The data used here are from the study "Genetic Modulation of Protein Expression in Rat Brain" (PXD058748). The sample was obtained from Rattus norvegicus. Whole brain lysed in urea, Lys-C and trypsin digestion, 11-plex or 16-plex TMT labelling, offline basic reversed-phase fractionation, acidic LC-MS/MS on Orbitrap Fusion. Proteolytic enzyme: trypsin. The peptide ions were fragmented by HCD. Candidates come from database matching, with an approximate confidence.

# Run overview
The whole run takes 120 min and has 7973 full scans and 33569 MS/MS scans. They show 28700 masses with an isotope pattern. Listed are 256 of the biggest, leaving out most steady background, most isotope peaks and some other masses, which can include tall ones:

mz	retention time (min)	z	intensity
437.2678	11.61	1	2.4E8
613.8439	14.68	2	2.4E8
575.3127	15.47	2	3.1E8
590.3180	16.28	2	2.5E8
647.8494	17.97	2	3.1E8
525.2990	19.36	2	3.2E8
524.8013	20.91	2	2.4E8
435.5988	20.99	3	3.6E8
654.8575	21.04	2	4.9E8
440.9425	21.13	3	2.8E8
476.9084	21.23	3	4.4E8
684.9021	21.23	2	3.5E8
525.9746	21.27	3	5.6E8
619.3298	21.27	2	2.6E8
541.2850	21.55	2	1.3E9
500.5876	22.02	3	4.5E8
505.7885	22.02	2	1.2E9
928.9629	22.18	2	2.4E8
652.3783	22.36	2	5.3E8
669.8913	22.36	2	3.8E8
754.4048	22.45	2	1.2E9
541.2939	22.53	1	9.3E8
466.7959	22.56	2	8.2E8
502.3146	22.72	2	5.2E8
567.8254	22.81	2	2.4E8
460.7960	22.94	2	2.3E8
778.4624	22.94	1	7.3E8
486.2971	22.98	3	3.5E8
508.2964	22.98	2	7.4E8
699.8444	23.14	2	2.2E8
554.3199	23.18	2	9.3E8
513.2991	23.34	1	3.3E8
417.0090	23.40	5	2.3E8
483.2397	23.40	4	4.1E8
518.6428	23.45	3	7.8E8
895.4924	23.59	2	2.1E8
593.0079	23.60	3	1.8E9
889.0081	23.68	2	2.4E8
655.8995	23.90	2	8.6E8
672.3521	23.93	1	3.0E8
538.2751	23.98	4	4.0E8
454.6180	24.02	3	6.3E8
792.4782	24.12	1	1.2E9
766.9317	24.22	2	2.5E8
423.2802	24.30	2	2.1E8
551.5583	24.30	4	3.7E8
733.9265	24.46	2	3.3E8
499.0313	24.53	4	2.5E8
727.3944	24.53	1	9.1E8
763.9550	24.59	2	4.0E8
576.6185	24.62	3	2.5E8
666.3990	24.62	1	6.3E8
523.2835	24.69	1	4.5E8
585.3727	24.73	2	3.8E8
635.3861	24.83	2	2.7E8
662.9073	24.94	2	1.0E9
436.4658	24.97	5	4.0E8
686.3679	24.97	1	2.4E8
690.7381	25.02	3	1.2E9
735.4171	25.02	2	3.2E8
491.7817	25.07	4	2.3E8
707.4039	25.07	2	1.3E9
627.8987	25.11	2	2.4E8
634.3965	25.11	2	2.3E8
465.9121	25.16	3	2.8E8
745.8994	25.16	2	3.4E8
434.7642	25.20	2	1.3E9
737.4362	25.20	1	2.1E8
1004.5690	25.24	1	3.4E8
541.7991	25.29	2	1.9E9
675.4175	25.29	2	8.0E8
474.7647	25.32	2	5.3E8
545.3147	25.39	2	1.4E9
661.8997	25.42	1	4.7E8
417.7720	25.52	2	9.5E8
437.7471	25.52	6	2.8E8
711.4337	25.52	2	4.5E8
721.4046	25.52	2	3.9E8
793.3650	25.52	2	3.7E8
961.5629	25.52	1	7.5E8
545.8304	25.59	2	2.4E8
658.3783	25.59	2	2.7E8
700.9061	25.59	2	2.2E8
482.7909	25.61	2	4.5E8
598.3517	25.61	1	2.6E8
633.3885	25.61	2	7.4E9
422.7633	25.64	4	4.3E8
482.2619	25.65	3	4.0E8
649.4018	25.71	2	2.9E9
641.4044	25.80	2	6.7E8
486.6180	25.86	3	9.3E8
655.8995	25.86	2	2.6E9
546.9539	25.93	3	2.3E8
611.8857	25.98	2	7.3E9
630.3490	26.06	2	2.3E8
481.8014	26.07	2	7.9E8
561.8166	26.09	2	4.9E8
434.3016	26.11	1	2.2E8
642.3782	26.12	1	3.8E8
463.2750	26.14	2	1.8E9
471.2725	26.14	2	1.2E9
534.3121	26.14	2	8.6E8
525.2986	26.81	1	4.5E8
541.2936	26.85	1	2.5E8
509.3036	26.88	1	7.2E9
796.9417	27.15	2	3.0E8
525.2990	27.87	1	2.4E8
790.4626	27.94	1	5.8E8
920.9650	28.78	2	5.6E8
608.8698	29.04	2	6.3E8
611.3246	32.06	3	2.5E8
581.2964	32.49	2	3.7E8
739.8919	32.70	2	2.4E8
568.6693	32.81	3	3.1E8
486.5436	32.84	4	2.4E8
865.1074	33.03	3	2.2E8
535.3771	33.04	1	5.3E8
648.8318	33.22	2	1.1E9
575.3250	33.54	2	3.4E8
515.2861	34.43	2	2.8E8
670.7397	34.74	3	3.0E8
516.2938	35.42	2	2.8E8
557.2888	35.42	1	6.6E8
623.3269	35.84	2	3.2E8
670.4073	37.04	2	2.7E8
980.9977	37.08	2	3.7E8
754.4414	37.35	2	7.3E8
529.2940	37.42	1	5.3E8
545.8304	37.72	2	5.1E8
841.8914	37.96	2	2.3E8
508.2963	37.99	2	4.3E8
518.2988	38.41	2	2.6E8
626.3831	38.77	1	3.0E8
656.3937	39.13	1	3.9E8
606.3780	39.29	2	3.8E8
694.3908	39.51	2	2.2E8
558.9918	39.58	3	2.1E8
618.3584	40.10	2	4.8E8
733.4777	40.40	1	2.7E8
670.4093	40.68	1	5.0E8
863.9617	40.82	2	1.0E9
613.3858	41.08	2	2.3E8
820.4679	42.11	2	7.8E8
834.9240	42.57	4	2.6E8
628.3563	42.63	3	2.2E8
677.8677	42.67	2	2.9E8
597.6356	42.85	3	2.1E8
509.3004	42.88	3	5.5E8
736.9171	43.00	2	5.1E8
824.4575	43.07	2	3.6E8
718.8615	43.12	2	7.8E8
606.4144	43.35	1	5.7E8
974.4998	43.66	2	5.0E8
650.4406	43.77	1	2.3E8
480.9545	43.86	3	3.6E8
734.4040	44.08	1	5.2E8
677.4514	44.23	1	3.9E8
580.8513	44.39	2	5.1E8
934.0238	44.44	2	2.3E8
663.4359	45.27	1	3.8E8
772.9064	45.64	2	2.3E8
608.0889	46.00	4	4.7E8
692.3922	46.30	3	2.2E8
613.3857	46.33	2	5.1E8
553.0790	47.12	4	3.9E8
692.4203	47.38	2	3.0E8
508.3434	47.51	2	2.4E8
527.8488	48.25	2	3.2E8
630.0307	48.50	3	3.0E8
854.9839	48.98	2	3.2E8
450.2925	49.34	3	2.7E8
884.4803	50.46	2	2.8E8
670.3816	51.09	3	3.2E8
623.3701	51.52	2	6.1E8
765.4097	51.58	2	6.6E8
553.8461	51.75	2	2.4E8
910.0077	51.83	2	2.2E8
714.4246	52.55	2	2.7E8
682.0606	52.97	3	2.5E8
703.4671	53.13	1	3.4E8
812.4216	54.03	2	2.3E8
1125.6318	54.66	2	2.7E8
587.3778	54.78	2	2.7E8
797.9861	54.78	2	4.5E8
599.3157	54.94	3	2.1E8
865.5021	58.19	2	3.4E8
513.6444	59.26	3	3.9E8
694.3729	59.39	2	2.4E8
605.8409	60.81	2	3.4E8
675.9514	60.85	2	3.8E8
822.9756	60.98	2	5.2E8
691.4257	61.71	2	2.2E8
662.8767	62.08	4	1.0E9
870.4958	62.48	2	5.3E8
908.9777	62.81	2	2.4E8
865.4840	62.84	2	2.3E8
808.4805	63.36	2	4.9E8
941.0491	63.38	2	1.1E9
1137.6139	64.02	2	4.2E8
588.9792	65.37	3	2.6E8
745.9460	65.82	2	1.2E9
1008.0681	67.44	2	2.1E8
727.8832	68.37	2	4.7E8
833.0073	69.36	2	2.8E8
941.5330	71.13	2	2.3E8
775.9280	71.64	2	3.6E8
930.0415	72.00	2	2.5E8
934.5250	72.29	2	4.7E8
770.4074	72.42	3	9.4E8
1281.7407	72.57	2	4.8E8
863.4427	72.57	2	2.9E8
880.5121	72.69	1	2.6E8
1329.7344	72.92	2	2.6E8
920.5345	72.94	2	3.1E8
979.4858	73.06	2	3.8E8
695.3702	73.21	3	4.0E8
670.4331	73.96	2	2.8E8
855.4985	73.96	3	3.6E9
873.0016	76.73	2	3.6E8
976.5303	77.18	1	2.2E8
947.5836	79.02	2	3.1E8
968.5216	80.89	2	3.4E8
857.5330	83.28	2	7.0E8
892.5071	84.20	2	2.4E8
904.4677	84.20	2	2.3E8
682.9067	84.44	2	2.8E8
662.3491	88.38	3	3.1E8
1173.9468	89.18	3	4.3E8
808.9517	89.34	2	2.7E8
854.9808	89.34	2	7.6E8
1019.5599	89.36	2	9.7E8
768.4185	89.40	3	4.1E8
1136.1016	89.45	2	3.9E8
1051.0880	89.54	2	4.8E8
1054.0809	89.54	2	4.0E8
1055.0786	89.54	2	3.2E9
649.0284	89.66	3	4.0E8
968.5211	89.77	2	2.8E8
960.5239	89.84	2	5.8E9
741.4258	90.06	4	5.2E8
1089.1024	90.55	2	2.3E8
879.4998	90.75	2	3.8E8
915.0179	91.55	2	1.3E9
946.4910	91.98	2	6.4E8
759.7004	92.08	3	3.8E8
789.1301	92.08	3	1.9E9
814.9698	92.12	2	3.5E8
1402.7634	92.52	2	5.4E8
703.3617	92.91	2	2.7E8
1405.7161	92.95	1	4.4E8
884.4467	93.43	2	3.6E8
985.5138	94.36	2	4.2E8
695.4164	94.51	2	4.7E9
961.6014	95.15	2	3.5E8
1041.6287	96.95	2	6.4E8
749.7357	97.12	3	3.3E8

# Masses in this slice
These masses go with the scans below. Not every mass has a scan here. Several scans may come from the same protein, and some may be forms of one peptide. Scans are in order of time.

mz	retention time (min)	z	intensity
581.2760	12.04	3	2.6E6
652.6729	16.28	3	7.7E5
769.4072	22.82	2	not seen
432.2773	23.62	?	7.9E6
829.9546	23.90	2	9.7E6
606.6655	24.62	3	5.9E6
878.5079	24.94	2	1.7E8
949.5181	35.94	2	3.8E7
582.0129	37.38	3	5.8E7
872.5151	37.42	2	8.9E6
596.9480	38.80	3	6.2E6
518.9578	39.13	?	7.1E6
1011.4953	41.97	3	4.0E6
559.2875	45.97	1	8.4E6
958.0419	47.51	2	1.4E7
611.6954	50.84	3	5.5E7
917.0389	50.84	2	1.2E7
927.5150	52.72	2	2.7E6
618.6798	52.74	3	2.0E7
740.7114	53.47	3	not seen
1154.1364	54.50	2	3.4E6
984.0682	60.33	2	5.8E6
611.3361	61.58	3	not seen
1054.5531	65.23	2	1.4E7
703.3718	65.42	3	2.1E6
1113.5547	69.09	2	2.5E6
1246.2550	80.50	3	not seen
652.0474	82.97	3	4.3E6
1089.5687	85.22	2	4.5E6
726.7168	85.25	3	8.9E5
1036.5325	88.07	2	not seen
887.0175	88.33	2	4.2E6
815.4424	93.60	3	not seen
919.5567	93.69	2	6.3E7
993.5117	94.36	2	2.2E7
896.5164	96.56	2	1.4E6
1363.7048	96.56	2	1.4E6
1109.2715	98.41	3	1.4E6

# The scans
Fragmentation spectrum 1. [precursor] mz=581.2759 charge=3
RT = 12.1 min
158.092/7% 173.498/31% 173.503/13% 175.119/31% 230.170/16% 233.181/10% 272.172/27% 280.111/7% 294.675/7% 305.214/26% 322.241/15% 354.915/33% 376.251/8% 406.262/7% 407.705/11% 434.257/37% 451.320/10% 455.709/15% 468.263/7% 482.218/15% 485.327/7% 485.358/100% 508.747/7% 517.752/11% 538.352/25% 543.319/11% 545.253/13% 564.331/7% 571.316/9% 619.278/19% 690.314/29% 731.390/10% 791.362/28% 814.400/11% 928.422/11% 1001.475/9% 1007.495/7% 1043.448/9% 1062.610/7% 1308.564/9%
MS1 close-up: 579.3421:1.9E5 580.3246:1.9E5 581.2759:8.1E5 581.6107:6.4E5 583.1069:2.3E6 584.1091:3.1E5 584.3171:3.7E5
Annotation:
175.119,y1 +R
482.218,y3 +C(cam)F
619.278,y4 +H
690.314,y5 +A
791.362,y6 +T
928.422,y7 +H
1043.448,y8 +D
1308.564,y10 +HQ
434.257,b1 +(tmtpro)-E
571.316,b2 +H
814.400,b4 +QD
407.705,b4²⁺
158.092,y1-NH3
455.709,y7-H2O²⁺
517.752,b6-H2O²⁺
406.262,a1
543.319,a2
305.214,intact tag
Potential peptides:
- (tmtpro)-EHQDHTAHC(cam)FR - high
Protein: ATP-binding cassette, subfamily A (ABC1), member 8a (Abca8a, D3ZCF8)

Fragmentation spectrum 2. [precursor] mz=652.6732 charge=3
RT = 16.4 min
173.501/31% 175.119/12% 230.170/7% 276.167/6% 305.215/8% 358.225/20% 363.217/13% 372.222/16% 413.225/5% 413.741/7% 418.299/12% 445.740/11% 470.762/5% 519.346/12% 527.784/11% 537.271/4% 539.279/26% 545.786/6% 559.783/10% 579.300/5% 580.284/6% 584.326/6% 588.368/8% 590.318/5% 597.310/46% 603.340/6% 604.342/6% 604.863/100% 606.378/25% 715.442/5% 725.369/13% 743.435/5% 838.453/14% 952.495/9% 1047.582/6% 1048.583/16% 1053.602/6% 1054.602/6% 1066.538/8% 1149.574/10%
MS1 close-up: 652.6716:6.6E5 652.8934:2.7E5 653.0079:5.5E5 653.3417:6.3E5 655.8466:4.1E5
Annotation:
175.119,y1 +R
276.167,y2 +T
413.225,y3 +H
597.310,y5 +PS
725.369,y6 +Q
838.453,y7 +L
952.495,y8 +N
1066.538,y9 +N
418.299,b1 +(tmtpro)-L
519.346,b2 +T
606.378,b3 +S
743.435,b4 +H
372.222,b4²⁺
445.740,b5²⁺ +M(ox)
559.783,b7²⁺ +NN
579.300,y5-H2O
580.284,y5-NH3
1149.574,y10-CH4SO
588.368,b3-H2O
363.217,b4-H2O²⁺
715.442,a4
305.215,intact tag
Potential peptides:
- (tmtpro)-LTSHM(ox)NNLQPSHTR - high
Protein: NADH-ubiquinone oxidoreductase chain 4 (Mt-nd4, P05508)

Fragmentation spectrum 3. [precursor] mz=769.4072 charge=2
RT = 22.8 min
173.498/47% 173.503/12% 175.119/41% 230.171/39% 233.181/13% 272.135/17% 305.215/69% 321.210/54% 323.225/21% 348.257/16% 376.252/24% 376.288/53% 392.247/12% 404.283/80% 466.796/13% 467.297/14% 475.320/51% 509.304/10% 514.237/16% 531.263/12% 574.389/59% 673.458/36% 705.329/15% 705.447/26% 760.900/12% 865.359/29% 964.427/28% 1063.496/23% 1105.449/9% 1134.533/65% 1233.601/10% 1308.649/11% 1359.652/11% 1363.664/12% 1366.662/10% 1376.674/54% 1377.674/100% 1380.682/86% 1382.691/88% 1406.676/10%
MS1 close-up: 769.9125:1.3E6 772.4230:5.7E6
Annotation:
175.119,y1 +R
531.263,y4 +NQN
705.329,y6 +SS
865.359,y7 +C(cam)
964.427,y8 +V
1063.496,y9 +V
1134.533,y10 +A
404.283,b1 +(tmtpro)-V
475.320,b2 +A
574.389,b3 +V
673.458,b4 +V
272.135,y2-NH3
514.237,y4-NH3
376.288,a1
760.900,prec-NH3²⁺
305.215,intact tag
Potential peptides:
- (tmtpro)-VAVVC(cam)SSNQNR - high
Protein: RNA polymerase II subunit A C-terminal domain phosphatase SSU72 (Ssu72, Q4KLK9)

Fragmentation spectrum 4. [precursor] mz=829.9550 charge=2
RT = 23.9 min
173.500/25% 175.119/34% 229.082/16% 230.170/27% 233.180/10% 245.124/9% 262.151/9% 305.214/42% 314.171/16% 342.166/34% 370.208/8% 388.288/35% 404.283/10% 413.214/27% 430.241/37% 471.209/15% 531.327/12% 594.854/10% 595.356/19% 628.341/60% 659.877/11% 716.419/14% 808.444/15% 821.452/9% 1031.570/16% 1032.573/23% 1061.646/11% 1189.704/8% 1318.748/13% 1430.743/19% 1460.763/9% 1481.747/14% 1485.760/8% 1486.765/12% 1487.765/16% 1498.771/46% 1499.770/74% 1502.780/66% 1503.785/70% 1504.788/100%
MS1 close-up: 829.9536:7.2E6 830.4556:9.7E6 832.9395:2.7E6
Annotation:
175.119,y1 +R
262.151,y2 +S
430.241,y4 +PA
628.341,y6 +PT
594.854,y8²⁺ +QK(tmtpro)
229.082,b2 +(ac)-GE
342.166,b3 +I
471.209,b4 +E
1031.570,b6 +QK(tmtpro)
245.124,y2-NH3
413.214,y4-NH3
314.171,a3
305.214,intact tag
Potential peptides:
- (ac)-GEIEQK(tmtpro)PTPASR - high
Protein: FERM, ARHGEF and pleckstrin domain-containing protein 1 (Farp1, F1LYQ8)

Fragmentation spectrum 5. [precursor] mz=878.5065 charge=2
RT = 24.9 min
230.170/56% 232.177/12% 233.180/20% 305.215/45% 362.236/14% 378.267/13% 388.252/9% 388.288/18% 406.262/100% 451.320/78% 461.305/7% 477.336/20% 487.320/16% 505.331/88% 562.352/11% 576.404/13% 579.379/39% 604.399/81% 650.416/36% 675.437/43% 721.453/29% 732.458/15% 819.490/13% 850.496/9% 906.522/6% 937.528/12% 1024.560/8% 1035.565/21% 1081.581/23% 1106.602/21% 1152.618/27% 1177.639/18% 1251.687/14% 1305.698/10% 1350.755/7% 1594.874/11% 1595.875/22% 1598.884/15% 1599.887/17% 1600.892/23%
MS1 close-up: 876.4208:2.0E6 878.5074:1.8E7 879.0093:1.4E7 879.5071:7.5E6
Annotation:
451.320,y1 +K(tmtpro)
579.379,y2 +Q
650.416,y3 +A
721.453,y4 +A
850.496,y5 +E
937.528,y6 +S
1024.560,y7 +S
1081.581,y8 +G
1152.618,y9 +A
1251.687,y10 +V
1350.755,y11 +V
406.262,b1 +(tmtpro)-T
505.331,b2 +V
604.399,b3 +V
675.437,b4 +A
732.458,b5 +G
819.490,b6 +S
906.522,b7 +S
1035.565,b8 +E
1106.602,b9 +A
1177.639,b10 +A
1305.698,b11 +Q
562.352,y2-NH3
487.320,b2-H2O
378.267,a1
477.336,a2
576.404,a3
305.215,intact tag
Potential peptides:
- (tmtpro)-TVVAGSSEAAQK(tmtpro) - high
Protein: Putative hydrolase DDAH2 (Ddah2, Q6MG60)

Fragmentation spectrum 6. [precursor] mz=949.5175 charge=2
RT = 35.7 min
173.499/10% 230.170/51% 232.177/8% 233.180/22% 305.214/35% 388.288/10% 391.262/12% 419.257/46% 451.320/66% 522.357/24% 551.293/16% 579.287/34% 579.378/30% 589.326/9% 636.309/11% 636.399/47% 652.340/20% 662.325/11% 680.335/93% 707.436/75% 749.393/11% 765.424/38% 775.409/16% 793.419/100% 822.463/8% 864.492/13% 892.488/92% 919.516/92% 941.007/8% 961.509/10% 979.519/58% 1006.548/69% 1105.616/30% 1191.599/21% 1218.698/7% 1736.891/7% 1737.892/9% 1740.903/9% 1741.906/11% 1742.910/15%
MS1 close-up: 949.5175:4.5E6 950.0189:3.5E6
Annotation:
451.320,y1 +K(tmtpro)
522.357,y2 +A
579.378,y3 +G
636.399,y4 +G
707.436,y5 +A
822.463,y6 +D
919.516,y7 +P
1006.548,y8 +S
1105.616,y9 +V
1218.698,y10 +I
419.257,b1 +(tmtpro)-N
579.287,b2 +C(cam)
680.335,b3 +T
793.419,b4 +I
892.488,b5 +V
979.519,b6 +S
1191.599,b8 +PD
662.325,b3-H2O
775.409,b4-H2O
961.509,b6-H2O
391.262,a1
551.293,a2
652.340,a3
765.424,a4
864.492,a5
941.007,prec-NH3²⁺
305.214,intact tag
Potential peptides:
- (tmtpro)-NC(cam)TIVSPDAGGAK(tmtpro) - high
Protein: Ribose-phosphate pyrophosphokinase 1 (Prps1, P60892)

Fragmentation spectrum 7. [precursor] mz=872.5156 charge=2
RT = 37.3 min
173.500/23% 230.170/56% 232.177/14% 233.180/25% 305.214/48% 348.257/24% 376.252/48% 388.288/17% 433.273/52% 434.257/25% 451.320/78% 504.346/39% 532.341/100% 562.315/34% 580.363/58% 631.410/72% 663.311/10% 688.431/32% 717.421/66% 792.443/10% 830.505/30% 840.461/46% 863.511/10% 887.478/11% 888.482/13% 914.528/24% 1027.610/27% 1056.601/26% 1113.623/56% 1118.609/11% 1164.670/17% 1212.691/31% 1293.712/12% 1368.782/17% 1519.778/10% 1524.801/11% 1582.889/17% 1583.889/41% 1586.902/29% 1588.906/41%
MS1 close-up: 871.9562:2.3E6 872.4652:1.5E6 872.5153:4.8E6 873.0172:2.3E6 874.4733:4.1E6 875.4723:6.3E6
Annotation:
451.320,y1 +K(tmtpro)
580.363,y2 +E
717.421,y3 +H
830.505,y4 +L
1056.601,y6 +PE
1113.623,y7 +G
1212.691,y8 +V
1368.782,y10 +GV
376.252,b1 +(tmtpro)-A
433.273,b2 +G
532.341,b3 +V
631.410,b4 +V
688.431,b5 +G
914.528,b7 +PE
1027.610,b8 +L
1164.670,b9 +H
1293.712,b10 +E
348.257,a1
504.346,a3
863.511,prec-H2O²⁺
305.214,intact tag
Potential peptides:
- (tmtpro)-AGVVGPELHEK(tmtpro) - high
Protein: Plectin (Plec, P30427)

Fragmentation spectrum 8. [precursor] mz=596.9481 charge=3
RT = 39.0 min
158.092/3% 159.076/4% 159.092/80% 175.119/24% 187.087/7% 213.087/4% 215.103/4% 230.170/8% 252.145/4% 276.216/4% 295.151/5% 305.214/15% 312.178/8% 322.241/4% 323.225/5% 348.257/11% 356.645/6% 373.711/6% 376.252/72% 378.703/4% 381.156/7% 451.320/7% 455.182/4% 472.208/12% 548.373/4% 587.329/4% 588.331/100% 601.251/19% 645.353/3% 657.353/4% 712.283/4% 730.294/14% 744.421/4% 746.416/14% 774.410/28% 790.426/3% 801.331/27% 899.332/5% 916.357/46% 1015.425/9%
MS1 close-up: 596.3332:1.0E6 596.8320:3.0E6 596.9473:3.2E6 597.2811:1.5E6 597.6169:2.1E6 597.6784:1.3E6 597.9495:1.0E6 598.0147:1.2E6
Annotation:
175.119,y1 +R
312.178,y2 +H
472.208,y3 +C(cam)
601.251,y4 +E
730.294,y5 +E
801.331,y6 +A
916.357,y7 +D
1015.425,y8 +V
376.252,b1 +(tmtpro)-A
588.331,b3 +PD
774.410,b4 +W
158.092,y1-NH3
295.151,y2-NH3
455.182,y3-NH3
712.283,y5-H2O
356.645,y5-H2O²⁺
899.332,y7-NH3
348.257,a1
746.416,a4
213.087,internal PD
215.103,internal VD
159.092,W immonium
305.214,intact tag
Potential peptides:
- (tmtpro)-APDWVDAEEC(cam)HR - high
Protein: Hepatocyte growth factor-regulated tyrosine kinase substrate (Hgs, Q9JJ50)

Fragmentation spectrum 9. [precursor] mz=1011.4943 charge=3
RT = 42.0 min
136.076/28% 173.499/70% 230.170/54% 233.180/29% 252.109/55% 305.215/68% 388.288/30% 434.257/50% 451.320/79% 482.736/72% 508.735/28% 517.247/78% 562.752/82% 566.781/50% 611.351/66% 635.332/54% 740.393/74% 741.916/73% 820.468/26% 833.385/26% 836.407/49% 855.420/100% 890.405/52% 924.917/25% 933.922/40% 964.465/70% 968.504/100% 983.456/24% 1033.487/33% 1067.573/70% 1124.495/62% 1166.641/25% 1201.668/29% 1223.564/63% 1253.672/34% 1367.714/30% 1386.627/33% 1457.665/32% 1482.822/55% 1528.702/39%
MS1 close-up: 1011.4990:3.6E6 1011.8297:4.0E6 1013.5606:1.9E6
Annotation:
451.320,y1 +K(tmtpro)
611.351,y2 +C(cam)
740.393,y3 +E
855.420,y4 +D
968.504,y5 +I
1067.573,y6 +V
1166.641,y7 +V
1253.672,y8 +S
1367.714,y9 +N
434.257,b1 +(tmtpro)-E
635.332,b3 +SN
836.407,b5 +SN
964.465,b6 +Q
1124.495,b7 +C(cam)
1223.564,b8 +V
1386.627,b9 +Y
1457.665,b10 +A
1528.702,b11 +A
833.385,b12²⁺ +H
890.405,b13²⁺ +N
933.922,b14²⁺ +S
983.456,b15²⁺ +V
924.917,b14-H2O²⁺
252.109,internal HN
136.076,Y immonium
305.215,intact tag
Potential peptides:
- (tmtpro)-ESNSNQC(cam)VYAAHNSVVIDEC(cam)K(tmtpro) - high
Protein: Excitatory amino acid transporter 2 (Slc1a2, P31596)

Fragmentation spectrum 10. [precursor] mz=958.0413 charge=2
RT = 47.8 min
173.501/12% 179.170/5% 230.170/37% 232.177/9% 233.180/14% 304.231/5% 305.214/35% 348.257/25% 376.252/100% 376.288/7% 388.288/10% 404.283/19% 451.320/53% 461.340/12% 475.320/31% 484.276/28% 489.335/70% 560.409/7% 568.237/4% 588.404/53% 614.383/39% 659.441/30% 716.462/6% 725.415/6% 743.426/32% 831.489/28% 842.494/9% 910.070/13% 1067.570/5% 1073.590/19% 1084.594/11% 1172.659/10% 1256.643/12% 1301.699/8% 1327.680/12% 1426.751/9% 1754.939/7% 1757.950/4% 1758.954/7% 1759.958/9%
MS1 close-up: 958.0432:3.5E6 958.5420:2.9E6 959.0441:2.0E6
Annotation:
451.320,y1 +K(tmtpro)
614.383,y2 +Y
743.426,y3 +E
842.494,y4 +V
1084.594,y6 +QN
1256.643,y8 +GD
1327.680,y9 +A
1426.751,y10 +V
376.252,b1 +(tmtpro)-A
489.335,b2 +I
588.404,b3 +V
659.441,b4 +A
716.462,b5 +G
831.489,b6 +D
1073.590,b8 +QN
1172.659,b9 +V
1301.699,b10 +E
725.415,y3-H2O
1067.570,y6-NH3
348.257,a1
461.340,a2
560.409,a3
305.214,intact tag
Potential peptides:
- (tmtpro)-AIVAGDQNVEYK(tmtpro) - high
Protein: Four and a half LIM domains protein 1 (Fhl1, Q9WUH4)

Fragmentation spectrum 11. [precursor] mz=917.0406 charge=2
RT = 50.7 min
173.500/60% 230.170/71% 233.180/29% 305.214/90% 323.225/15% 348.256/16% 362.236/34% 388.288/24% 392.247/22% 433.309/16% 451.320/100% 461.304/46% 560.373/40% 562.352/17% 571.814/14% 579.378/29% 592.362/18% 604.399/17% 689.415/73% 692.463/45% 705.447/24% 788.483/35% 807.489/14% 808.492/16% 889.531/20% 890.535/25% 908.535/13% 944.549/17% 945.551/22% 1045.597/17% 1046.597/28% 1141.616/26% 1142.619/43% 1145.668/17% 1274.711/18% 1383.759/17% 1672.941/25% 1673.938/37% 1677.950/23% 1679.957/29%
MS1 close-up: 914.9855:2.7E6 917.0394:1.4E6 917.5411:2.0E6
Annotation:
451.320,y1 +K(tmtpro)
579.378,y2 +Q
692.463,y3 +L
807.489,y4 +D
944.549,y5 +H
1045.597,y6 +T
362.236,b1 +(tmtpro)-G
461.304,b2 +V
560.373,b3 +V
689.415,b4 +E
788.483,b5 +V
889.531,b6 +T
1141.616,b8 +HD
562.352,y2-NH3
433.309,a2
305.214,intact tag
Potential peptides:
- (tmtpro)-GVVEVTHDLQK(tmtpro) - high
Protein: Serpin H1 (Serpinh1, P29457)

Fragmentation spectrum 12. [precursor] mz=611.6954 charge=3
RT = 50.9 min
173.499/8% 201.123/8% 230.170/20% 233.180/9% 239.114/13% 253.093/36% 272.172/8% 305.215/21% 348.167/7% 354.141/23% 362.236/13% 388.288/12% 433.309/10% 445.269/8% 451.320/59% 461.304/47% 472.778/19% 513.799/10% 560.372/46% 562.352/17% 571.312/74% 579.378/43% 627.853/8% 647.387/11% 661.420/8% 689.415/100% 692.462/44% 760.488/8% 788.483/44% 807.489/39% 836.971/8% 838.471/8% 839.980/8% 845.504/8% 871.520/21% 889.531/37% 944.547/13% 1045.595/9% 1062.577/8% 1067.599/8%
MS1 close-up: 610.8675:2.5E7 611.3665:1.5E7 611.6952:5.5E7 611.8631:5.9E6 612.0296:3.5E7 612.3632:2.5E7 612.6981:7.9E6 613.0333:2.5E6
Same neutral mass as scan 11, at another charge and at about the same time. Recurring here: scan 11's b5, b6, y1, y2, y3, y4, y5 and y6.
Annotation:
451.320,y1 +K(tmtpro)
579.378,y2 +Q
692.462,y3 +L
807.489,y4 +D
944.547,y5 +H
472.778,y5²⁺
1045.595,y6 +T
362.236,b1 +(tmtpro)-G
461.304,b2 +V
560.372,b3 +V
689.415,b4 +E
788.483,b5 +V
889.531,b6 +T
513.799,b7²⁺ +H
571.312,b8²⁺ +D
627.853,b9²⁺ +L
562.352,y2-NH3
871.520,b6-H2O
433.309,a2
661.420,a4
760.488,a5
201.123,internal VT
239.114,internal TH
253.093,internal HD
354.141,internal THD
305.215,intact tag
Potential peptides:
- (tmtpro)-GVVEVTHDLQK(tmtpro) - high
Protein: Serpin H1 (Serpinh1, P29457)

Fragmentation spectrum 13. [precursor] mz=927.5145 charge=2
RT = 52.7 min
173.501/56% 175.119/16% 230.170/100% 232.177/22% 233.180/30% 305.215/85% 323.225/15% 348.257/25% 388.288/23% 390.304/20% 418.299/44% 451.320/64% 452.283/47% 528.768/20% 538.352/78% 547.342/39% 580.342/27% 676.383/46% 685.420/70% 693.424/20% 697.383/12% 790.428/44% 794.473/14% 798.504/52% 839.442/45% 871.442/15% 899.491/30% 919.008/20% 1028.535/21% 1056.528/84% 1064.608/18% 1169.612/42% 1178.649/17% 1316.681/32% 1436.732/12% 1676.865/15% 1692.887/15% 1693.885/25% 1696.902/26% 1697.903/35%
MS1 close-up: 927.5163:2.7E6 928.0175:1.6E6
Annotation:
451.320,y1 +K(tmtpro)
538.352,y2 +S
685.420,y3 +F
798.504,y4 +L
1064.608,y6 +HE
1178.649,y7 +N
1436.732,y9 +EE
418.299,b1 +(tmtpro)-L
547.342,b2 +E
676.383,b3 +E
790.428,b4 +N
1056.528,b6 +HE
528.768,b6²⁺
1169.612,b7 +L
1316.681,b8 +F
390.304,a1
1028.535,a6
919.008,prec-NH3²⁺
305.215,intact tag
Potential peptides:
- (tmtpro)-LEENHELFSK(tmtpro) - high
Protein: Gamma-adducin (Add3, Q62847)

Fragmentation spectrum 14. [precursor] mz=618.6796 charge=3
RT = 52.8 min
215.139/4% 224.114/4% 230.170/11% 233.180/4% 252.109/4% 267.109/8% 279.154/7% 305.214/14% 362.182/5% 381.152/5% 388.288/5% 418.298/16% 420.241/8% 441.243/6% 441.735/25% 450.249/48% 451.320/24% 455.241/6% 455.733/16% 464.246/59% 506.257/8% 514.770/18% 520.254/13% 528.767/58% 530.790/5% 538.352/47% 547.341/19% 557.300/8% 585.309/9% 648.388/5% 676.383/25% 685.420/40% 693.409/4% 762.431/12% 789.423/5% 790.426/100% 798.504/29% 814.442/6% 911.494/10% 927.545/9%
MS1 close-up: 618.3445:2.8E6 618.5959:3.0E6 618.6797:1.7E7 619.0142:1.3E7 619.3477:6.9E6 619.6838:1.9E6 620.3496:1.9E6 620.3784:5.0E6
The same neutral mass as scan 13, in a different charge state and at about the same time. Shared peaks include that scan's b2, b3, b4, b6²⁺, y1, y2, y3 and y4.
Annotation:
451.320,y1 +K(tmtpro)
538.352,y2 +S
685.420,y3 +F
798.504,y4 +L
927.545,y5 +E
418.298,b1 +(tmtpro)-L
547.341,b2 +E
676.383,b3 +E
790.426,b4 +N
464.246,b5²⁺ +H
528.767,b6²⁺ +E
585.309,b7²⁺ +L
455.241,b5-H2O²⁺
455.733,b5-NH3²⁺
520.254,b6-NH3²⁺
648.388,a3
762.431,a4
224.114,internal NH-CO
252.109,internal NH
267.109,internal HE
381.152,internal ENH
305.214,intact tag
Potential peptides:
- (tmtpro)-LEENHELFSK(tmtpro) - high
Protein: Gamma-adducin (Add3, Q62847)

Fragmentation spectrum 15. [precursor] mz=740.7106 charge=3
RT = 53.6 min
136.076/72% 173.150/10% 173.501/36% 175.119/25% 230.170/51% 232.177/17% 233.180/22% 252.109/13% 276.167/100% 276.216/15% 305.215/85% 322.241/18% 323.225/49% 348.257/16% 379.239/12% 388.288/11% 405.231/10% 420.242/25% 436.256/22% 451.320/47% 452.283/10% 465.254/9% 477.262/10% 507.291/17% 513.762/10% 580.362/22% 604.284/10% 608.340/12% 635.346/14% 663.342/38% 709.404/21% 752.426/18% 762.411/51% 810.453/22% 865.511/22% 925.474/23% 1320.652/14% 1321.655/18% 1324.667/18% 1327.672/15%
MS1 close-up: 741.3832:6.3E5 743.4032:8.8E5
Annotation:
451.320,y1 +K(tmtpro)
580.362,y2 +E
709.404,y3 +E
810.453,y4 +T
420.242,b1 +(tmtpro)-D
477.262,b2 +G
663.342,b3 +W
762.411,b4 +V
925.474,b5 +Y
465.254,y5-H2O²⁺
635.346,a3
136.076,Y immonium
305.215,intact tag
Potential peptides:
- (tmtpro)-DGWVYYANHTEEK(tmtpro) - high
Protein: WW domain-containing oxidoreductase (AABR07043897.1, A0ABK0L3D1)

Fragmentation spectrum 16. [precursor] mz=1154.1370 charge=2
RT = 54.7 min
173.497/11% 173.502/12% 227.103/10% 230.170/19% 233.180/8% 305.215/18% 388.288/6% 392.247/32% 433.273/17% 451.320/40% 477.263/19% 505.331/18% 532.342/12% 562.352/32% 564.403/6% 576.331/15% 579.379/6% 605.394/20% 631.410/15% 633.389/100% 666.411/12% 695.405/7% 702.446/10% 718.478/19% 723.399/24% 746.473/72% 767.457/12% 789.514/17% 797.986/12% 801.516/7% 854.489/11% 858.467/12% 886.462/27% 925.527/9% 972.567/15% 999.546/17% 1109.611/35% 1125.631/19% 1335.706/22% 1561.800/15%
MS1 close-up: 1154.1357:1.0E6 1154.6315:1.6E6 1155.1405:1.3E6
Annotation:
451.320,y1 +K(tmtpro)
579.379,y2 +Q
666.411,y3 +S
767.457,y4 +T
854.489,y5 +S
925.527,y6 +A
1109.611,y8 +PS
1335.706,y10 +PE
1561.800,y12 +PE
392.247,b1 +(tmtpro)-S
505.331,b2 +I
562.352,b3 +G
633.389,b4 +A
746.473,b5 +L
972.567,b7 +PE
605.394,a4
718.478,a5
227.103,internal PE
305.215,intact tag
Potential peptides:
- (tmtpro)-SIGALPEPEPSASTSQK(tmtpro) - high
Protein: G protein-regulated inducer of neurite outgrowth 1 (Gprin1, A0A8I6AJM0)

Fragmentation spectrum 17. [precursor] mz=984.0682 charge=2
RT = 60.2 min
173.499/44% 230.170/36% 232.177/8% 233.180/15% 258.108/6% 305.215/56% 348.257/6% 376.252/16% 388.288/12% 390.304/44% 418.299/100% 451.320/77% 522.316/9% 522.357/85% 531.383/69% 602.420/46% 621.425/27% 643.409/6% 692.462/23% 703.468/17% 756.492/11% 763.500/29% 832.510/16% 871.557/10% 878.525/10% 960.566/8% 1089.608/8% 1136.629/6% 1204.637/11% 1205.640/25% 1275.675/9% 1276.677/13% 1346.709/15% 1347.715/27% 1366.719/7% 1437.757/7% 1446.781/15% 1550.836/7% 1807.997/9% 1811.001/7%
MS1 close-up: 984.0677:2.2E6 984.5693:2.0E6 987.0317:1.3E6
Annotation:
451.320,y1 +K(tmtpro)
522.357,y2 +A
621.425,y3 +V
692.462,y4 +A
763.500,y5 +A
878.525,y6 +D
418.299,b1 +(tmtpro)-L
531.383,b2 +L
602.420,b3 +A
703.468,b4 +T
832.510,b5 +E
960.566,b6 +Q
1089.608,b7 +E
1204.637,b8 +D
1275.675,b9 +A
1346.709,b10 +A
1347.715,y10-H2O
390.304,a1
258.108,internal EQ
305.215,intact tag
1276.677,b9 13C
Potential peptides:
- (tmtpro)-LLATEQEDAAVAK(tmtpro) - high
Protein: Ribosome-binding protein 1 (Rrbp1, F1M853)

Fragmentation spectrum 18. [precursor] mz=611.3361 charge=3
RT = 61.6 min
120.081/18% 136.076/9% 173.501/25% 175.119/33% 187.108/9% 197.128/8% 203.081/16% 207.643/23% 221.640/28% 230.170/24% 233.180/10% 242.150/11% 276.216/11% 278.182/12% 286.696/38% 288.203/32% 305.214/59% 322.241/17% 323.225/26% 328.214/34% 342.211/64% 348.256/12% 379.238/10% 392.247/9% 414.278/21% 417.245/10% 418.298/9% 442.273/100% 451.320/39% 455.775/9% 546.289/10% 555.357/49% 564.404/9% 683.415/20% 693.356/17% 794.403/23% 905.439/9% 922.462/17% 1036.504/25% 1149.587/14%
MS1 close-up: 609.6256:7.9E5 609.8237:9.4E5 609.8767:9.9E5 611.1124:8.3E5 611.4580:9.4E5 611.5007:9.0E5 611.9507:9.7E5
Annotation:
175.119,y1 +R
288.203,y2 +L
417.245,y3 +E
546.289,y4 +E
693.356,y5 +F
794.403,y6 +T
922.462,y7 +Q
1036.504,y8 +N
1149.587,y9 +I
442.273,b1 +(tmtpro)-H
221.640,b1²⁺
555.357,b2 +L
278.182,b2²⁺
683.415,b3 +Q
342.211,b3²⁺
455.775,b5²⁺ +IN
905.439,y7-NH3
414.278,a1
242.150,internal LQ
120.081,F immonium
305.214,intact tag
Potential peptides:
- (tmtpro)-HLQINQTFEELR - high
Protein: Signal transducer and activator of transcription 5A (Stat5a, Q62771) (or a close relative)

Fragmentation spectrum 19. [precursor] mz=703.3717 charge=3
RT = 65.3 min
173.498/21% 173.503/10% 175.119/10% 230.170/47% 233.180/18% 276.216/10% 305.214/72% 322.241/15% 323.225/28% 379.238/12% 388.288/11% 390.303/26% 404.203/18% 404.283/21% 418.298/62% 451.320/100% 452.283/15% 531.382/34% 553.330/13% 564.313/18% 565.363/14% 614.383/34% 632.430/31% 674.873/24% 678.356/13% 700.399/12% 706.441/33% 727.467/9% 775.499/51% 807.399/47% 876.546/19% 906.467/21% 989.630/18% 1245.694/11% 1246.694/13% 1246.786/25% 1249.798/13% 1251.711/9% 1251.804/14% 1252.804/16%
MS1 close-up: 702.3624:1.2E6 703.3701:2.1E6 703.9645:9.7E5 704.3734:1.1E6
Annotation:
451.320,y1 +K(tmtpro)
614.383,y2 +Y
727.467,y3 +L
404.283,b1 +(tmtpro)-V
564.313,b2 +C(cam)
678.356,b3 +N
807.399,b4 +E
906.467,b5 +V
305.214,intact tag
Potential peptides:
- (tmtpro)-VC(cam)NEVVDTC(cam)LYK(tmtpro) - high
Protein: Protein phosphatase 1A (Ppm1a, P20650)

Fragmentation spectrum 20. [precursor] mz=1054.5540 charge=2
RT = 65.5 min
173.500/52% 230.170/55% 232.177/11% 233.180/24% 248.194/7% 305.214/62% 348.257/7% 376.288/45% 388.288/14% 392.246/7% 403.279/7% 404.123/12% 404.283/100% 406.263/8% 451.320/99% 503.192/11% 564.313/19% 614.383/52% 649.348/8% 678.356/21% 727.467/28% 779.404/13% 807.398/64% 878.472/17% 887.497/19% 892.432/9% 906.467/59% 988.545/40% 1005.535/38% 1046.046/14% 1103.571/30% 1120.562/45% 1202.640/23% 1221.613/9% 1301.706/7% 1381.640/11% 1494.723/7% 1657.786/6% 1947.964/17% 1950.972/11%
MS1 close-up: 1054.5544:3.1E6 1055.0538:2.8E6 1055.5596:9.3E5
The same neutral mass as scan 19, at another charge and at about the same time. Shared peaks include scan 19's b1, b2, b3, b4, b5, y1, y2 and y3.
Annotation:
451.320,y1 +K(tmtpro)
614.383,y2 +Y
727.467,y3 +L
887.497,y4 +C(cam)
988.545,y5 +T
1103.571,y6 +D
1202.640,y7 +V
1301.706,y8 +V
404.283,b1 +(tmtpro)-V
564.313,b2 +C(cam)
678.356,b3 +N
807.398,b4 +E
906.467,b5 +V
1005.535,b6 +V
1120.562,b7 +D
1221.613,b8 +T
1381.640,b9 +C(cam)
1494.723,b10 +L
1657.786,b11 +Y
376.288,a1
779.404,a4
878.472,a5
1046.046,prec-NH3²⁺
404.123,internal C(cam)NE
503.192,internal C(cam)NEV
305.214,intact tag
Potential peptides:
- (tmtpro)-VC(cam)NEVVDTC(cam)LYK(tmtpro) - high
Protein: Protein phosphatase 1A (Ppm1a, P20650)

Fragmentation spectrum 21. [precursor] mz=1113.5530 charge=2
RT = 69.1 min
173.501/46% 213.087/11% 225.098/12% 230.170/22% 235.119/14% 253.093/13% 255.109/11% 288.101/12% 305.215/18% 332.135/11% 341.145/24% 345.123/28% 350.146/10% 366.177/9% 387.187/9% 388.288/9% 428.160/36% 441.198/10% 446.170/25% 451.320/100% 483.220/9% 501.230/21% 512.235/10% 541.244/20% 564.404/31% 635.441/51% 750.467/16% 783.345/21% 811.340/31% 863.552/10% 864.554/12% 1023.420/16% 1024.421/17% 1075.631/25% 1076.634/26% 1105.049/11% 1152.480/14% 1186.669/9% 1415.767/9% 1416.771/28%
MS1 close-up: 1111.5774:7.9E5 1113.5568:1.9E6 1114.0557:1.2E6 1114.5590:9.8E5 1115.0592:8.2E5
Annotation:
451.320,y1 +K(tmtpro)
564.404,y2 +I
635.441,y3 +A
750.467,y4 +D
863.552,y5 +L
1075.631,y7 +PD
1415.767,y10 +PDQ
288.101,b2 +(ac)-MN
345.123,b3 +G
446.170,b4 +T
811.340,b7 +LDH
1023.420,b9 +PD
1186.669,y8-NH3
428.160,b4-H2O
541.244,b5-H2O
783.345,a7
1105.049,prec-NH3²⁺
213.087,internal PD
225.098,internal DH-CO
235.119,internal HP
253.093,internal DH
341.145,internal PDQ
350.146,internal DHP
366.177,internal LDH
387.187,internal GTLD
441.198,internal PDLD
512.235,internal PDLDA
305.215,intact tag
1024.421,b9 13C
1076.634,y7 13C
Potential peptides:
- (ac)-MNGTLDHPDQPDLDAIK(tmtpro) - high
Protein: CUGBP Elav-like family member 1 (Celf1, Q4QQT3)

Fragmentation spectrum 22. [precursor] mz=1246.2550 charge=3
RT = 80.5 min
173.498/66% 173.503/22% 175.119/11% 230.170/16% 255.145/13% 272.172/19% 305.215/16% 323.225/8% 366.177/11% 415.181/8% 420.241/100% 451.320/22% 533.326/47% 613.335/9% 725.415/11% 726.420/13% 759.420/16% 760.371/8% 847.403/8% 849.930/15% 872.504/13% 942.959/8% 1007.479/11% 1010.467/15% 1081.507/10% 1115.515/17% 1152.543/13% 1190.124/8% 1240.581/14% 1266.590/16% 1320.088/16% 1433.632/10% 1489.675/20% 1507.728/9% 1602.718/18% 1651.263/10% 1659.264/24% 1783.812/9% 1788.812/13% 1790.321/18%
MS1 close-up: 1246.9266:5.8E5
Annotation:
175.119,y1 +R
272.172,y2 +P
760.371,y6
847.403,y7 +S
1010.467,y8 +Y
1081.507,y9 +A
1152.543,y10 +A
1266.590,y11 +N
1507.728,y13 +LQ
1320.088,y23²⁺
1489.675,y26²⁺ +LPE
1602.718,y28²⁺ +PE
1659.264,y29²⁺ +I
420.241,b1 +(tmtpro)-D
533.326,b2 +I
759.420,b4 +PE
872.504,b5 +L
849.930,b12²⁺
942.959,b14²⁺ +GE
1007.479,b15²⁺ +E
1115.515,b17²⁺ +SE
255.145,y2-NH3
1240.581,prec-NH3³⁺
305.215,intact tag
Potential peptides:
- (tmtpro)-DIPELPEREEGEGEESELQNAAYSSWSQPR - high
Protein: Multiple PDZ domain protein (Mpdz, O55164)

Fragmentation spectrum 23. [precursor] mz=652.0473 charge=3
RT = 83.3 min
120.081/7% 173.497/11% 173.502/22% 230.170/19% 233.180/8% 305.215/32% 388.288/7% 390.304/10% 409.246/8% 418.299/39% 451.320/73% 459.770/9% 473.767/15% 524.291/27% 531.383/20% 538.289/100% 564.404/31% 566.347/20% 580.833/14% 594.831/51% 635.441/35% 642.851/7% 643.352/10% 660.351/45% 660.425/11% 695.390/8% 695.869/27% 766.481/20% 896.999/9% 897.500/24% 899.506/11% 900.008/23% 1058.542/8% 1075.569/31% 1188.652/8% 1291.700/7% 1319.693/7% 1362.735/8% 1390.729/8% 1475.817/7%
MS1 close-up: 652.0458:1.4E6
Annotation:
451.320,y1 +K(tmtpro)
564.404,y2 +L
635.441,y3 +A
766.481,y4 +M
409.246,b4²⁺
473.767,b5²⁺ +E
1075.569,b6 +E
538.289,b6²⁺
1188.652,b7 +I
594.831,b7²⁺
1319.693,b8 +M
660.351,b8²⁺
1390.729,b9 +A
695.869,b9²⁺
1475.817,y10-H2O
1058.542,b6-NH3
1291.700,a8
1362.735,a9
305.215,intact tag
Potential peptides:
- (tmtpro)-RQVEEEIMALK(tmtpro) - high
Protein: Plectin (Plec, P30427)

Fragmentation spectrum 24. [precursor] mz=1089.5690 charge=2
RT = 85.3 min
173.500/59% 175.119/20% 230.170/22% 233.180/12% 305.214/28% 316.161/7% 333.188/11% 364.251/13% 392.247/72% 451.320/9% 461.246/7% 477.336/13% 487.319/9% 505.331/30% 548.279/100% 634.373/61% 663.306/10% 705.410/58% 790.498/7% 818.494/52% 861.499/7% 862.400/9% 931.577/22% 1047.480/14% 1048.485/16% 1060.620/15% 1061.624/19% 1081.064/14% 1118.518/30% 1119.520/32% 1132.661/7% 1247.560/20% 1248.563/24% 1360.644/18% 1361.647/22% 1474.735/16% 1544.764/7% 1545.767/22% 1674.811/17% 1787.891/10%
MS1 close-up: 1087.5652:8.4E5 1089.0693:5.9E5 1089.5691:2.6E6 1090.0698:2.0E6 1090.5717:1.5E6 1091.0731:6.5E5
Annotation:
175.119,y1 +R
333.188,y3 +AS
461.246,y4 +Q
548.279,y5 +S
663.306,y6 +D
862.400,y8 +AQ
1047.480,y10 +GQ
1118.518,y11 +A
1247.560,y12 +E
1360.644,y13 +L
1544.764,y15 +AL
392.247,b1 +(tmtpro)-S
505.331,b2 +I
634.373,b3 +E
705.410,b4 +A
818.494,b5 +L
931.577,b6 +L
1060.620,b7 +E
316.161,y3-NH3
487.319,b2-H2O
364.251,a1
477.336,a2
790.498,a5
1081.064,prec-NH3²⁺
305.214,intact tag
1048.485,y10 13C
1061.624,b7 13C
1119.520,y11 13C
1248.563,y12 13C
1361.647,y13 13C
Potential peptides:
- (tmtpro)-SIEALLEAGQAQDSQASR - high
Protein: Ribosome-binding protein 1 (Rrbp1, F1M853)

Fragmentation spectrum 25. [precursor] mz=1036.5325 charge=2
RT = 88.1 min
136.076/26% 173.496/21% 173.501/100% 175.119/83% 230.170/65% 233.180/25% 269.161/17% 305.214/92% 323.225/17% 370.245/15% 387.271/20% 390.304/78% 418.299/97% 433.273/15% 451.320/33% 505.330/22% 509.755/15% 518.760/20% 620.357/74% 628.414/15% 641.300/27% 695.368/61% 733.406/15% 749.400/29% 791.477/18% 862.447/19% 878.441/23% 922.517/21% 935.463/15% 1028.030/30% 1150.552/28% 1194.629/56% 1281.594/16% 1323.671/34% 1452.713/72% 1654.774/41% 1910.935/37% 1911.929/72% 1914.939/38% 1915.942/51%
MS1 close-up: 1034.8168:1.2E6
Annotation:
175.119,y1 +R
387.271,y3 +LV
628.414,y5 +LQ
791.477,y6 +Y
922.517,y7 +M
1194.629,y10 +GTN
1323.671,y11 +E
1452.713,y12 +E
1654.774,y14 +SD
418.299,b1 +(tmtpro)-L
505.330,b2 +S
620.357,b3 +D
749.400,b4 +E
878.441,b5 +E
935.463,b6 +G
1150.552,b8 +TN
1281.594,b9 +M
370.245,y3-NH3
390.304,a1
1028.030,prec-NH3²⁺
136.076,Y immonium
305.214,intact tag
Potential peptides:
- (tmtpro)-LSDEEGTNMYLQLVR - high
Protein: N-terminal EF-hand calcium-binding protein 2 (Necab2, F1LQY6)

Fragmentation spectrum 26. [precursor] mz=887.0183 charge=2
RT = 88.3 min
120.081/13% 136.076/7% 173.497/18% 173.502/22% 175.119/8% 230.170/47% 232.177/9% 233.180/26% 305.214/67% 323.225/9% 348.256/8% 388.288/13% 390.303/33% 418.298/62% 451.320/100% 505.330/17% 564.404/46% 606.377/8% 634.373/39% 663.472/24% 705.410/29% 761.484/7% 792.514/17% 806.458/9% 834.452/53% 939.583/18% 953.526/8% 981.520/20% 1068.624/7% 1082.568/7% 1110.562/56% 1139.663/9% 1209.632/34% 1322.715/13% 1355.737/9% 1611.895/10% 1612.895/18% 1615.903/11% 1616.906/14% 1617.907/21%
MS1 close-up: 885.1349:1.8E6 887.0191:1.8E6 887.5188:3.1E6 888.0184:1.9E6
Annotation:
451.320,y1 +K(tmtpro)
564.404,y2 +L
663.472,y3 +V
792.514,y4 +E
939.583,y5 +F
1068.624,y6 +E
1139.663,y7 +A
1355.737,y9 +SE
418.298,b1 +(tmtpro)-L
505.330,b2 +S
634.373,b3 +E
705.410,b4 +A
834.452,b5 +E
981.520,b6 +F
1110.562,b7 +E
1209.632,b8 +V
1322.715,b9 +L
390.303,a1
606.377,a3
806.458,a5
953.526,a6
1082.568,a7
120.081,F immonium
305.214,intact tag
Potential peptides:
- (tmtpro)-LSEAEFEVLK(tmtpro) - high
Protein: von Willebrand factor (Vwf, F1M957)

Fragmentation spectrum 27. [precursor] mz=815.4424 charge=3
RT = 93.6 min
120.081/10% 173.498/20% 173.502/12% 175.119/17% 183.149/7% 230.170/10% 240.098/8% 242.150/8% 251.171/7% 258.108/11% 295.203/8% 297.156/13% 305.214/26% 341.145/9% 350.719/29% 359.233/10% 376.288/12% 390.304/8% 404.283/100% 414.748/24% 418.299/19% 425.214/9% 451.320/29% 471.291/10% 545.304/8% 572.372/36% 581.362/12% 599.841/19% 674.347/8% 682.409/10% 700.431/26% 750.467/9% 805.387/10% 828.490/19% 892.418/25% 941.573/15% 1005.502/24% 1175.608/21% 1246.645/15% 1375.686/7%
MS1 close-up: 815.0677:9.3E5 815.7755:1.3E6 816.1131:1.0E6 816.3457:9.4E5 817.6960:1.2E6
Annotation:
175.119,y1 +R
545.304,y4 +ELQ
674.347,y5 +E
805.387,y6 +M
892.418,y7 +S
1005.502,y8 +L
1175.608,y10 +GI
1246.645,y11 +A
1375.686,y12 +E
404.283,b1 +(tmtpro)-V
572.372,b3 +PA
700.431,b4 +Q
828.490,b5 +Q
941.573,b6 +L
376.288,a1
240.098,internal QE-H2O
242.150,internal QL
258.108,internal QE
297.156,internal PAQ
425.214,internal PAQQ
305.214,intact tag
Potential peptides:
- (tmtpro)-VPAQQLQEAGILSMEELQR - high
Protein: Plectin (Plec, P30427)

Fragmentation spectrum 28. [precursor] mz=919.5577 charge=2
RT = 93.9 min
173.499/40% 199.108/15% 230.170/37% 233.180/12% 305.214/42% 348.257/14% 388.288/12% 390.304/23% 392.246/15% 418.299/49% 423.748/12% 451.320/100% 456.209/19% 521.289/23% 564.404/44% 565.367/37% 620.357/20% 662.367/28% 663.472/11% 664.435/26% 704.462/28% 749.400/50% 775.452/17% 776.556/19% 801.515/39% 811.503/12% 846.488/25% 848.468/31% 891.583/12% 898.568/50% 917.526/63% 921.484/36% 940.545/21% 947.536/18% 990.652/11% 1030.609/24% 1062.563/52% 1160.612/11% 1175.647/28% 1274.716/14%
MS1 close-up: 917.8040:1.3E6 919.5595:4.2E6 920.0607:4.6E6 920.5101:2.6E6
Annotation:
451.320,y1 +K(tmtpro)
564.404,y2 +L
663.472,y3 +V
776.556,y4 +L
891.583,y5 +D
990.652,y6 +V
392.246,b1 +(tmtpro)-S
521.289,b2 +E
620.357,b3 +V
749.400,b4 +E
848.468,b5 +V
947.536,b6 +V
1062.563,b7 +D
1175.647,b8 +L
1274.716,b9 +V
305.214,intact tag
Potential peptides:
- (tmtpro)-SEVEVVDLVLK(tmtpro) - high
Protein: DENN domain containing 6B (Dennd6b, D3ZAE3)
Apparently also in the isolation window: (tmtpro)-IFVFEPPPGVK(tmtpro), 2+, precursor 919.56. Ions: b2 565.367, b3 664.435, y4 704.462, y5 801.515, b4 811.503, y6 898.568, b5 940.545

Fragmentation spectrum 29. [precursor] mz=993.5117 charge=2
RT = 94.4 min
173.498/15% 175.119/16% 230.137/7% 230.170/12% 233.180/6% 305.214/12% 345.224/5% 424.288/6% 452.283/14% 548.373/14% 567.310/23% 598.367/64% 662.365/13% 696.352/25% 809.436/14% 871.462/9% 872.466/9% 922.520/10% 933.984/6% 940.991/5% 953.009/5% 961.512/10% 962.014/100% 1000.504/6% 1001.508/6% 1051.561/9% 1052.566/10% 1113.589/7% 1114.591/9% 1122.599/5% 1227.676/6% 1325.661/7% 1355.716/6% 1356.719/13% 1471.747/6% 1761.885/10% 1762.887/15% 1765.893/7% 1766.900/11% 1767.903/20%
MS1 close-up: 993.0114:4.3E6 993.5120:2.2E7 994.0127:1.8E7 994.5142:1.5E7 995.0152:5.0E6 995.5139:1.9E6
Annotation:
175.119,y1 +R
345.224,y3 +VA
662.365,y6 +GIM(ox)
452.283,b1 +(tmtpro)-F
567.310,b2 +D
696.352,b3 +E
809.436,b4 +I
922.520,b5 +L
1051.561,b6 +E
1122.599,b7 +A
598.367,y6-CH4SO
871.462,y9-CH4SO
1000.504,y10-CH4SO
1113.589,y11-CH4SO
1355.716,y13-CH4SO
424.288,a1
961.512,prec-CH4SO²⁺
305.214,intact tag
872.466,y9-CH4SO 13C
1001.508,y10-CH4SO 13C
1052.566,b6 13C
1114.591,y11-CH4SO 13C
Potential peptides:
- (tmtpro)-FDEILEASDGIM(ox)VAR - high
Protein: Pyruvate kinase PKM (Pkm, P11980)

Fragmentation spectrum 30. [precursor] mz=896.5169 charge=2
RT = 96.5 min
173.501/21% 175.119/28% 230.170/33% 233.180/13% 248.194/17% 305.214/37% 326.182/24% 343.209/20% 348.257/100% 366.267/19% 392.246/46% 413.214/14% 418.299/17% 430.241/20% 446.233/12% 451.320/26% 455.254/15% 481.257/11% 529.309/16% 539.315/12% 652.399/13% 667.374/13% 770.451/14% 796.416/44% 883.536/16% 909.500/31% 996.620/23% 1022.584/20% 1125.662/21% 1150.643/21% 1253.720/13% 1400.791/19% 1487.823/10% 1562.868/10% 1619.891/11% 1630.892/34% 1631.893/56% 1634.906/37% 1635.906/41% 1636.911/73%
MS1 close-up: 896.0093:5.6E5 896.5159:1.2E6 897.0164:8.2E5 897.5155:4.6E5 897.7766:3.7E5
Annotation:
175.119,y1 +R
343.209,y3 +PA
430.241,y4 +S
529.309,y5 +V
770.451,y7 +QI
883.536,y8 +L
996.620,y9 +I
1125.662,y10 +E
1253.720,y11 +Q
1400.791,y12 +F
392.246,b1 +(tmtpro)-S
539.315,b2 +F
667.374,b3 +Q
796.416,b4 +E
909.500,b5 +I
1022.584,b6 +L
1150.643,b7 +Q
326.182,y3-NH3
413.214,y4-NH3
305.214,intact tag
Potential peptides:
- (tmtpro)-SFQEILQIVSPAR - high
Protein: Protein MON2 homolog (Mon2, D3ZCG3)

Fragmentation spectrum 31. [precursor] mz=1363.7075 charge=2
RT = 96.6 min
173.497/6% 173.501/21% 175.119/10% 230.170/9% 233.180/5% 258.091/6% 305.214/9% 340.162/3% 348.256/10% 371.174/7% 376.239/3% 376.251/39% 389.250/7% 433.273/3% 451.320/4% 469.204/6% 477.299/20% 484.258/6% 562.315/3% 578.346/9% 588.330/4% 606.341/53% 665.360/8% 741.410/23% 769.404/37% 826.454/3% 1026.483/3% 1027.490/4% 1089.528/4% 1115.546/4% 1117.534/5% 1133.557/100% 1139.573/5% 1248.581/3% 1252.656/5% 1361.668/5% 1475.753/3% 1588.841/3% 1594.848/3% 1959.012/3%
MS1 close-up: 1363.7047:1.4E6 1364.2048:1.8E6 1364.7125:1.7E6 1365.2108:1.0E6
Annotation:
175.119,y1 +R
389.250,y3 +TL
665.360,y5 +FE
1133.557,y9
1248.581,y10 +D
1361.668,y11 +L
376.251,b1 +(tmtpro)-A
477.299,b2 +T
606.341,b3 +E
769.404,b4 +Y
1026.483,b6 +PC(cam)
1139.573,b7 +L
1252.656,b8 +L
1115.546,y9-H2O
588.330,b3-H2O
348.256,a1
578.346,a3
741.410,a4
258.091,internal PC(cam)
340.162,internal PQN
371.174,internal PC(cam)L
469.204,internal PQNE
484.258,internal PC(cam)LL
305.214,intact tag
Potential peptides:
- (tmtpro)-ATEYPC(cam)LLILDPQNEFETLR - high
Protein: TBC1 domain family, member 13 (Tbc1d13, A0ABK0LAM5)

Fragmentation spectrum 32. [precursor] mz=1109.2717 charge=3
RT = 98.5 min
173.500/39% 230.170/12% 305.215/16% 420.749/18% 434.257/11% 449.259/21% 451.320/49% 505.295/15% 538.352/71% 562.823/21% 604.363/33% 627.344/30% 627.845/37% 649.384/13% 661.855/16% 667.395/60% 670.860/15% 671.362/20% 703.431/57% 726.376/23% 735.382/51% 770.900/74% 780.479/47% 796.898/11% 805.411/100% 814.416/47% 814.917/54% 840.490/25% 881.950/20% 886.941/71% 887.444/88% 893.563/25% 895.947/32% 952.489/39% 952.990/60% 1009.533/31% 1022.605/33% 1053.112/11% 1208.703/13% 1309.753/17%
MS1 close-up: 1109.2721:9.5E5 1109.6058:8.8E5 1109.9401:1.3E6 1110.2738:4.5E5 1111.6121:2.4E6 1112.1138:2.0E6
Annotation:
451.320,y1 +K(tmtpro)
538.352,y2 +S
667.395,y3 +E
780.479,y4 +L
893.563,y5 +L
1022.605,y6 +E
1208.703,y8 +SV
1309.753,y9 +T
434.257,b1 +(tmtpro)-E
505.295,b2 +A
604.363,b3 +V
703.431,b4 +V
840.490,b5 +H
420.749,b5²⁺
449.259,b6²⁺ +G
562.823,b8²⁺ +LN
627.344,b9²⁺ +E
670.860,b10²⁺ +S
735.382,b11²⁺ +E
770.900,b12²⁺ +A
814.416,b13²⁺ +S
895.947,b14²⁺ +Y
952.489,b15²⁺ +L
649.384,y3-H2O
661.855,b10-H2O²⁺
726.376,b11-H2O²⁺
805.411,b13-H2O²⁺
886.941,b14-H2O²⁺
305.215,intact tag
627.845,b9²⁺ 13C
671.362,b10²⁺ 13C
814.917,b13²⁺ 13C
887.444,b14-H2O²⁺ 13C
952.990,b15²⁺ 13C
Potential peptides:
- (tmtpro)-EAVVHGLNESEASYLITSVELLESK(tmtpro) - high
Protein: Long-chain-fatty-acid--CoA ligase 4 (Acsl4, O35547)

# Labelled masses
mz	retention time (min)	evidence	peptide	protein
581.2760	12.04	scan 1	(tmtpro)-EHQDHTAHC(cam)FR	Abca8a
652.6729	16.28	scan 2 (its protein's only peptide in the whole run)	(tmtpro)-LTSHM(ox)NNLQPSHTR	Mt-nd4 (rests on one peptide)
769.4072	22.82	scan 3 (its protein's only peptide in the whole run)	(tmtpro)-VAVVC(cam)SSNQNR	Ssu72 (rests on one peptide)
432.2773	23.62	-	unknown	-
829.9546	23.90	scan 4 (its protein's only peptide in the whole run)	(ac)-GEIEQK(tmtpro)PTPASR	Farp1 (rests on one peptide)
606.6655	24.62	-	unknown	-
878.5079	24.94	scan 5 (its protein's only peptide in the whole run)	(tmtpro)-TVVAGSSEAAQK(tmtpro)	Ddah2 (rests on one peptide)
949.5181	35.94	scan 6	(tmtpro)-NC(cam)TIVSPDAGGAK(tmtpro)	Prps1
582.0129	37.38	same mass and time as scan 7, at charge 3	(tmtpro)-AGVVGPELHEK(tmtpro)	Plec
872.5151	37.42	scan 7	(tmtpro)-AGVVGPELHEK(tmtpro)	Plec
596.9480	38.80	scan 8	(tmtpro)-APDWVDAEEC(cam)HR	Hgs
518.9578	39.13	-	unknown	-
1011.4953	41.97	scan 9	(tmtpro)-ESNSNQC(cam)VYAAHNSVVIDEC(cam)K(tmtpro)	Slc1a2
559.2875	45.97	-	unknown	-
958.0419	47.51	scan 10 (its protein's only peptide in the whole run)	(tmtpro)-AIVAGDQNVEYK(tmtpro)	Fhl1 (rests on one peptide)
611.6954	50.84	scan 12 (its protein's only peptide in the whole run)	(tmtpro)-GVVEVTHDLQK(tmtpro)	Serpinh1 (rests on one peptide)
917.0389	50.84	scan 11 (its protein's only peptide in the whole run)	(tmtpro)-GVVEVTHDLQK(tmtpro)	Serpinh1 (rests on one peptide)
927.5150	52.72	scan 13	(tmtpro)-LEENHELFSK(tmtpro)	Add3
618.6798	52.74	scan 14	(tmtpro)-LEENHELFSK(tmtpro)	Add3
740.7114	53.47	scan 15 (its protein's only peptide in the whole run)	(tmtpro)-DGWVYYANHTEEK(tmtpro)	WW domain-containing oxidoreductase (A0ABK0L3D1) (rests on one peptide)
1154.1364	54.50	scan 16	(tmtpro)-SIGALPEPEPSASTSQK(tmtpro)	Gprin1
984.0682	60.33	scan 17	(tmtpro)-LLATEQEDAAVAK(tmtpro)	Rrbp1
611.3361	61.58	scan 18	(tmtpro)-HLQINQTFEELR	Stat5a (or a close relative)
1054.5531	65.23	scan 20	(tmtpro)-VC(cam)NEVVDTC(cam)LYK(tmtpro)	Ppm1a
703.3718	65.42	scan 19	(tmtpro)-VC(cam)NEVVDTC(cam)LYK(tmtpro)	Ppm1a
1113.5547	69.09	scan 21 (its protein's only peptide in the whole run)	(ac)-MNGTLDHPDQPDLDAIK(tmtpro)	Celf1 (rests on one peptide)
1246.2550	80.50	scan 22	(tmtpro)-DIPELPEREEGEGEESELQNAAYSSWSQPR	Mpdz
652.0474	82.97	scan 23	(tmtpro)-RQVEEEIMALK(tmtpro)	Plec
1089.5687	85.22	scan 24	(tmtpro)-SIEALLEAGQAQDSQASR	Rrbp1
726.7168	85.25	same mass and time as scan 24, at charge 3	(tmtpro)-SIEALLEAGQAQDSQASR	Rrbp1
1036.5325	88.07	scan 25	(tmtpro)-LSDEEGTNMYLQLVR	Necab2
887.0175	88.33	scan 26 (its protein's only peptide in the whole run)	(tmtpro)-LSEAEFEVLK(tmtpro)	Vwf (rests on one peptide)
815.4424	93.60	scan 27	(tmtpro)-VPAQQLQEAGILSMEELQR	Plec
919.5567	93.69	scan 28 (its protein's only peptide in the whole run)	(tmtpro)-SEVEVVDLVLK(tmtpro)	Dennd6b (rests on one peptide)
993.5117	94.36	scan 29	(tmtpro)-FDEILEASDGIM(ox)VAR	Pkm
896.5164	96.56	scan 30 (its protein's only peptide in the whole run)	(tmtpro)-SFQEILQIVSPAR	Mon2 (rests on one peptide)
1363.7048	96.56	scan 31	(tmtpro)-ATEYPC(cam)LLILDPQNEFETLR	Tbc1d13
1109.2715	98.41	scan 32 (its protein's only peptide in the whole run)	(tmtpro)-EAVVHGLNESEASYLITSVELLESK(tmtpro)	Acsl4 (rests on one peptide)

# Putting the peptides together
- Scans 7, 23 and 27: 3 peptides of Plectin (Plec, P30427). These scans cover residues 2061-2071, 2793-2811 and 3555-3565 of its 4687 residues.
- Scans 17 and 24: 2 peptides of Ribosome-binding protein 1 (Rrbp1, F1M853). These scans cover residues 758-770 and 1009-1026 of its 1453 residues.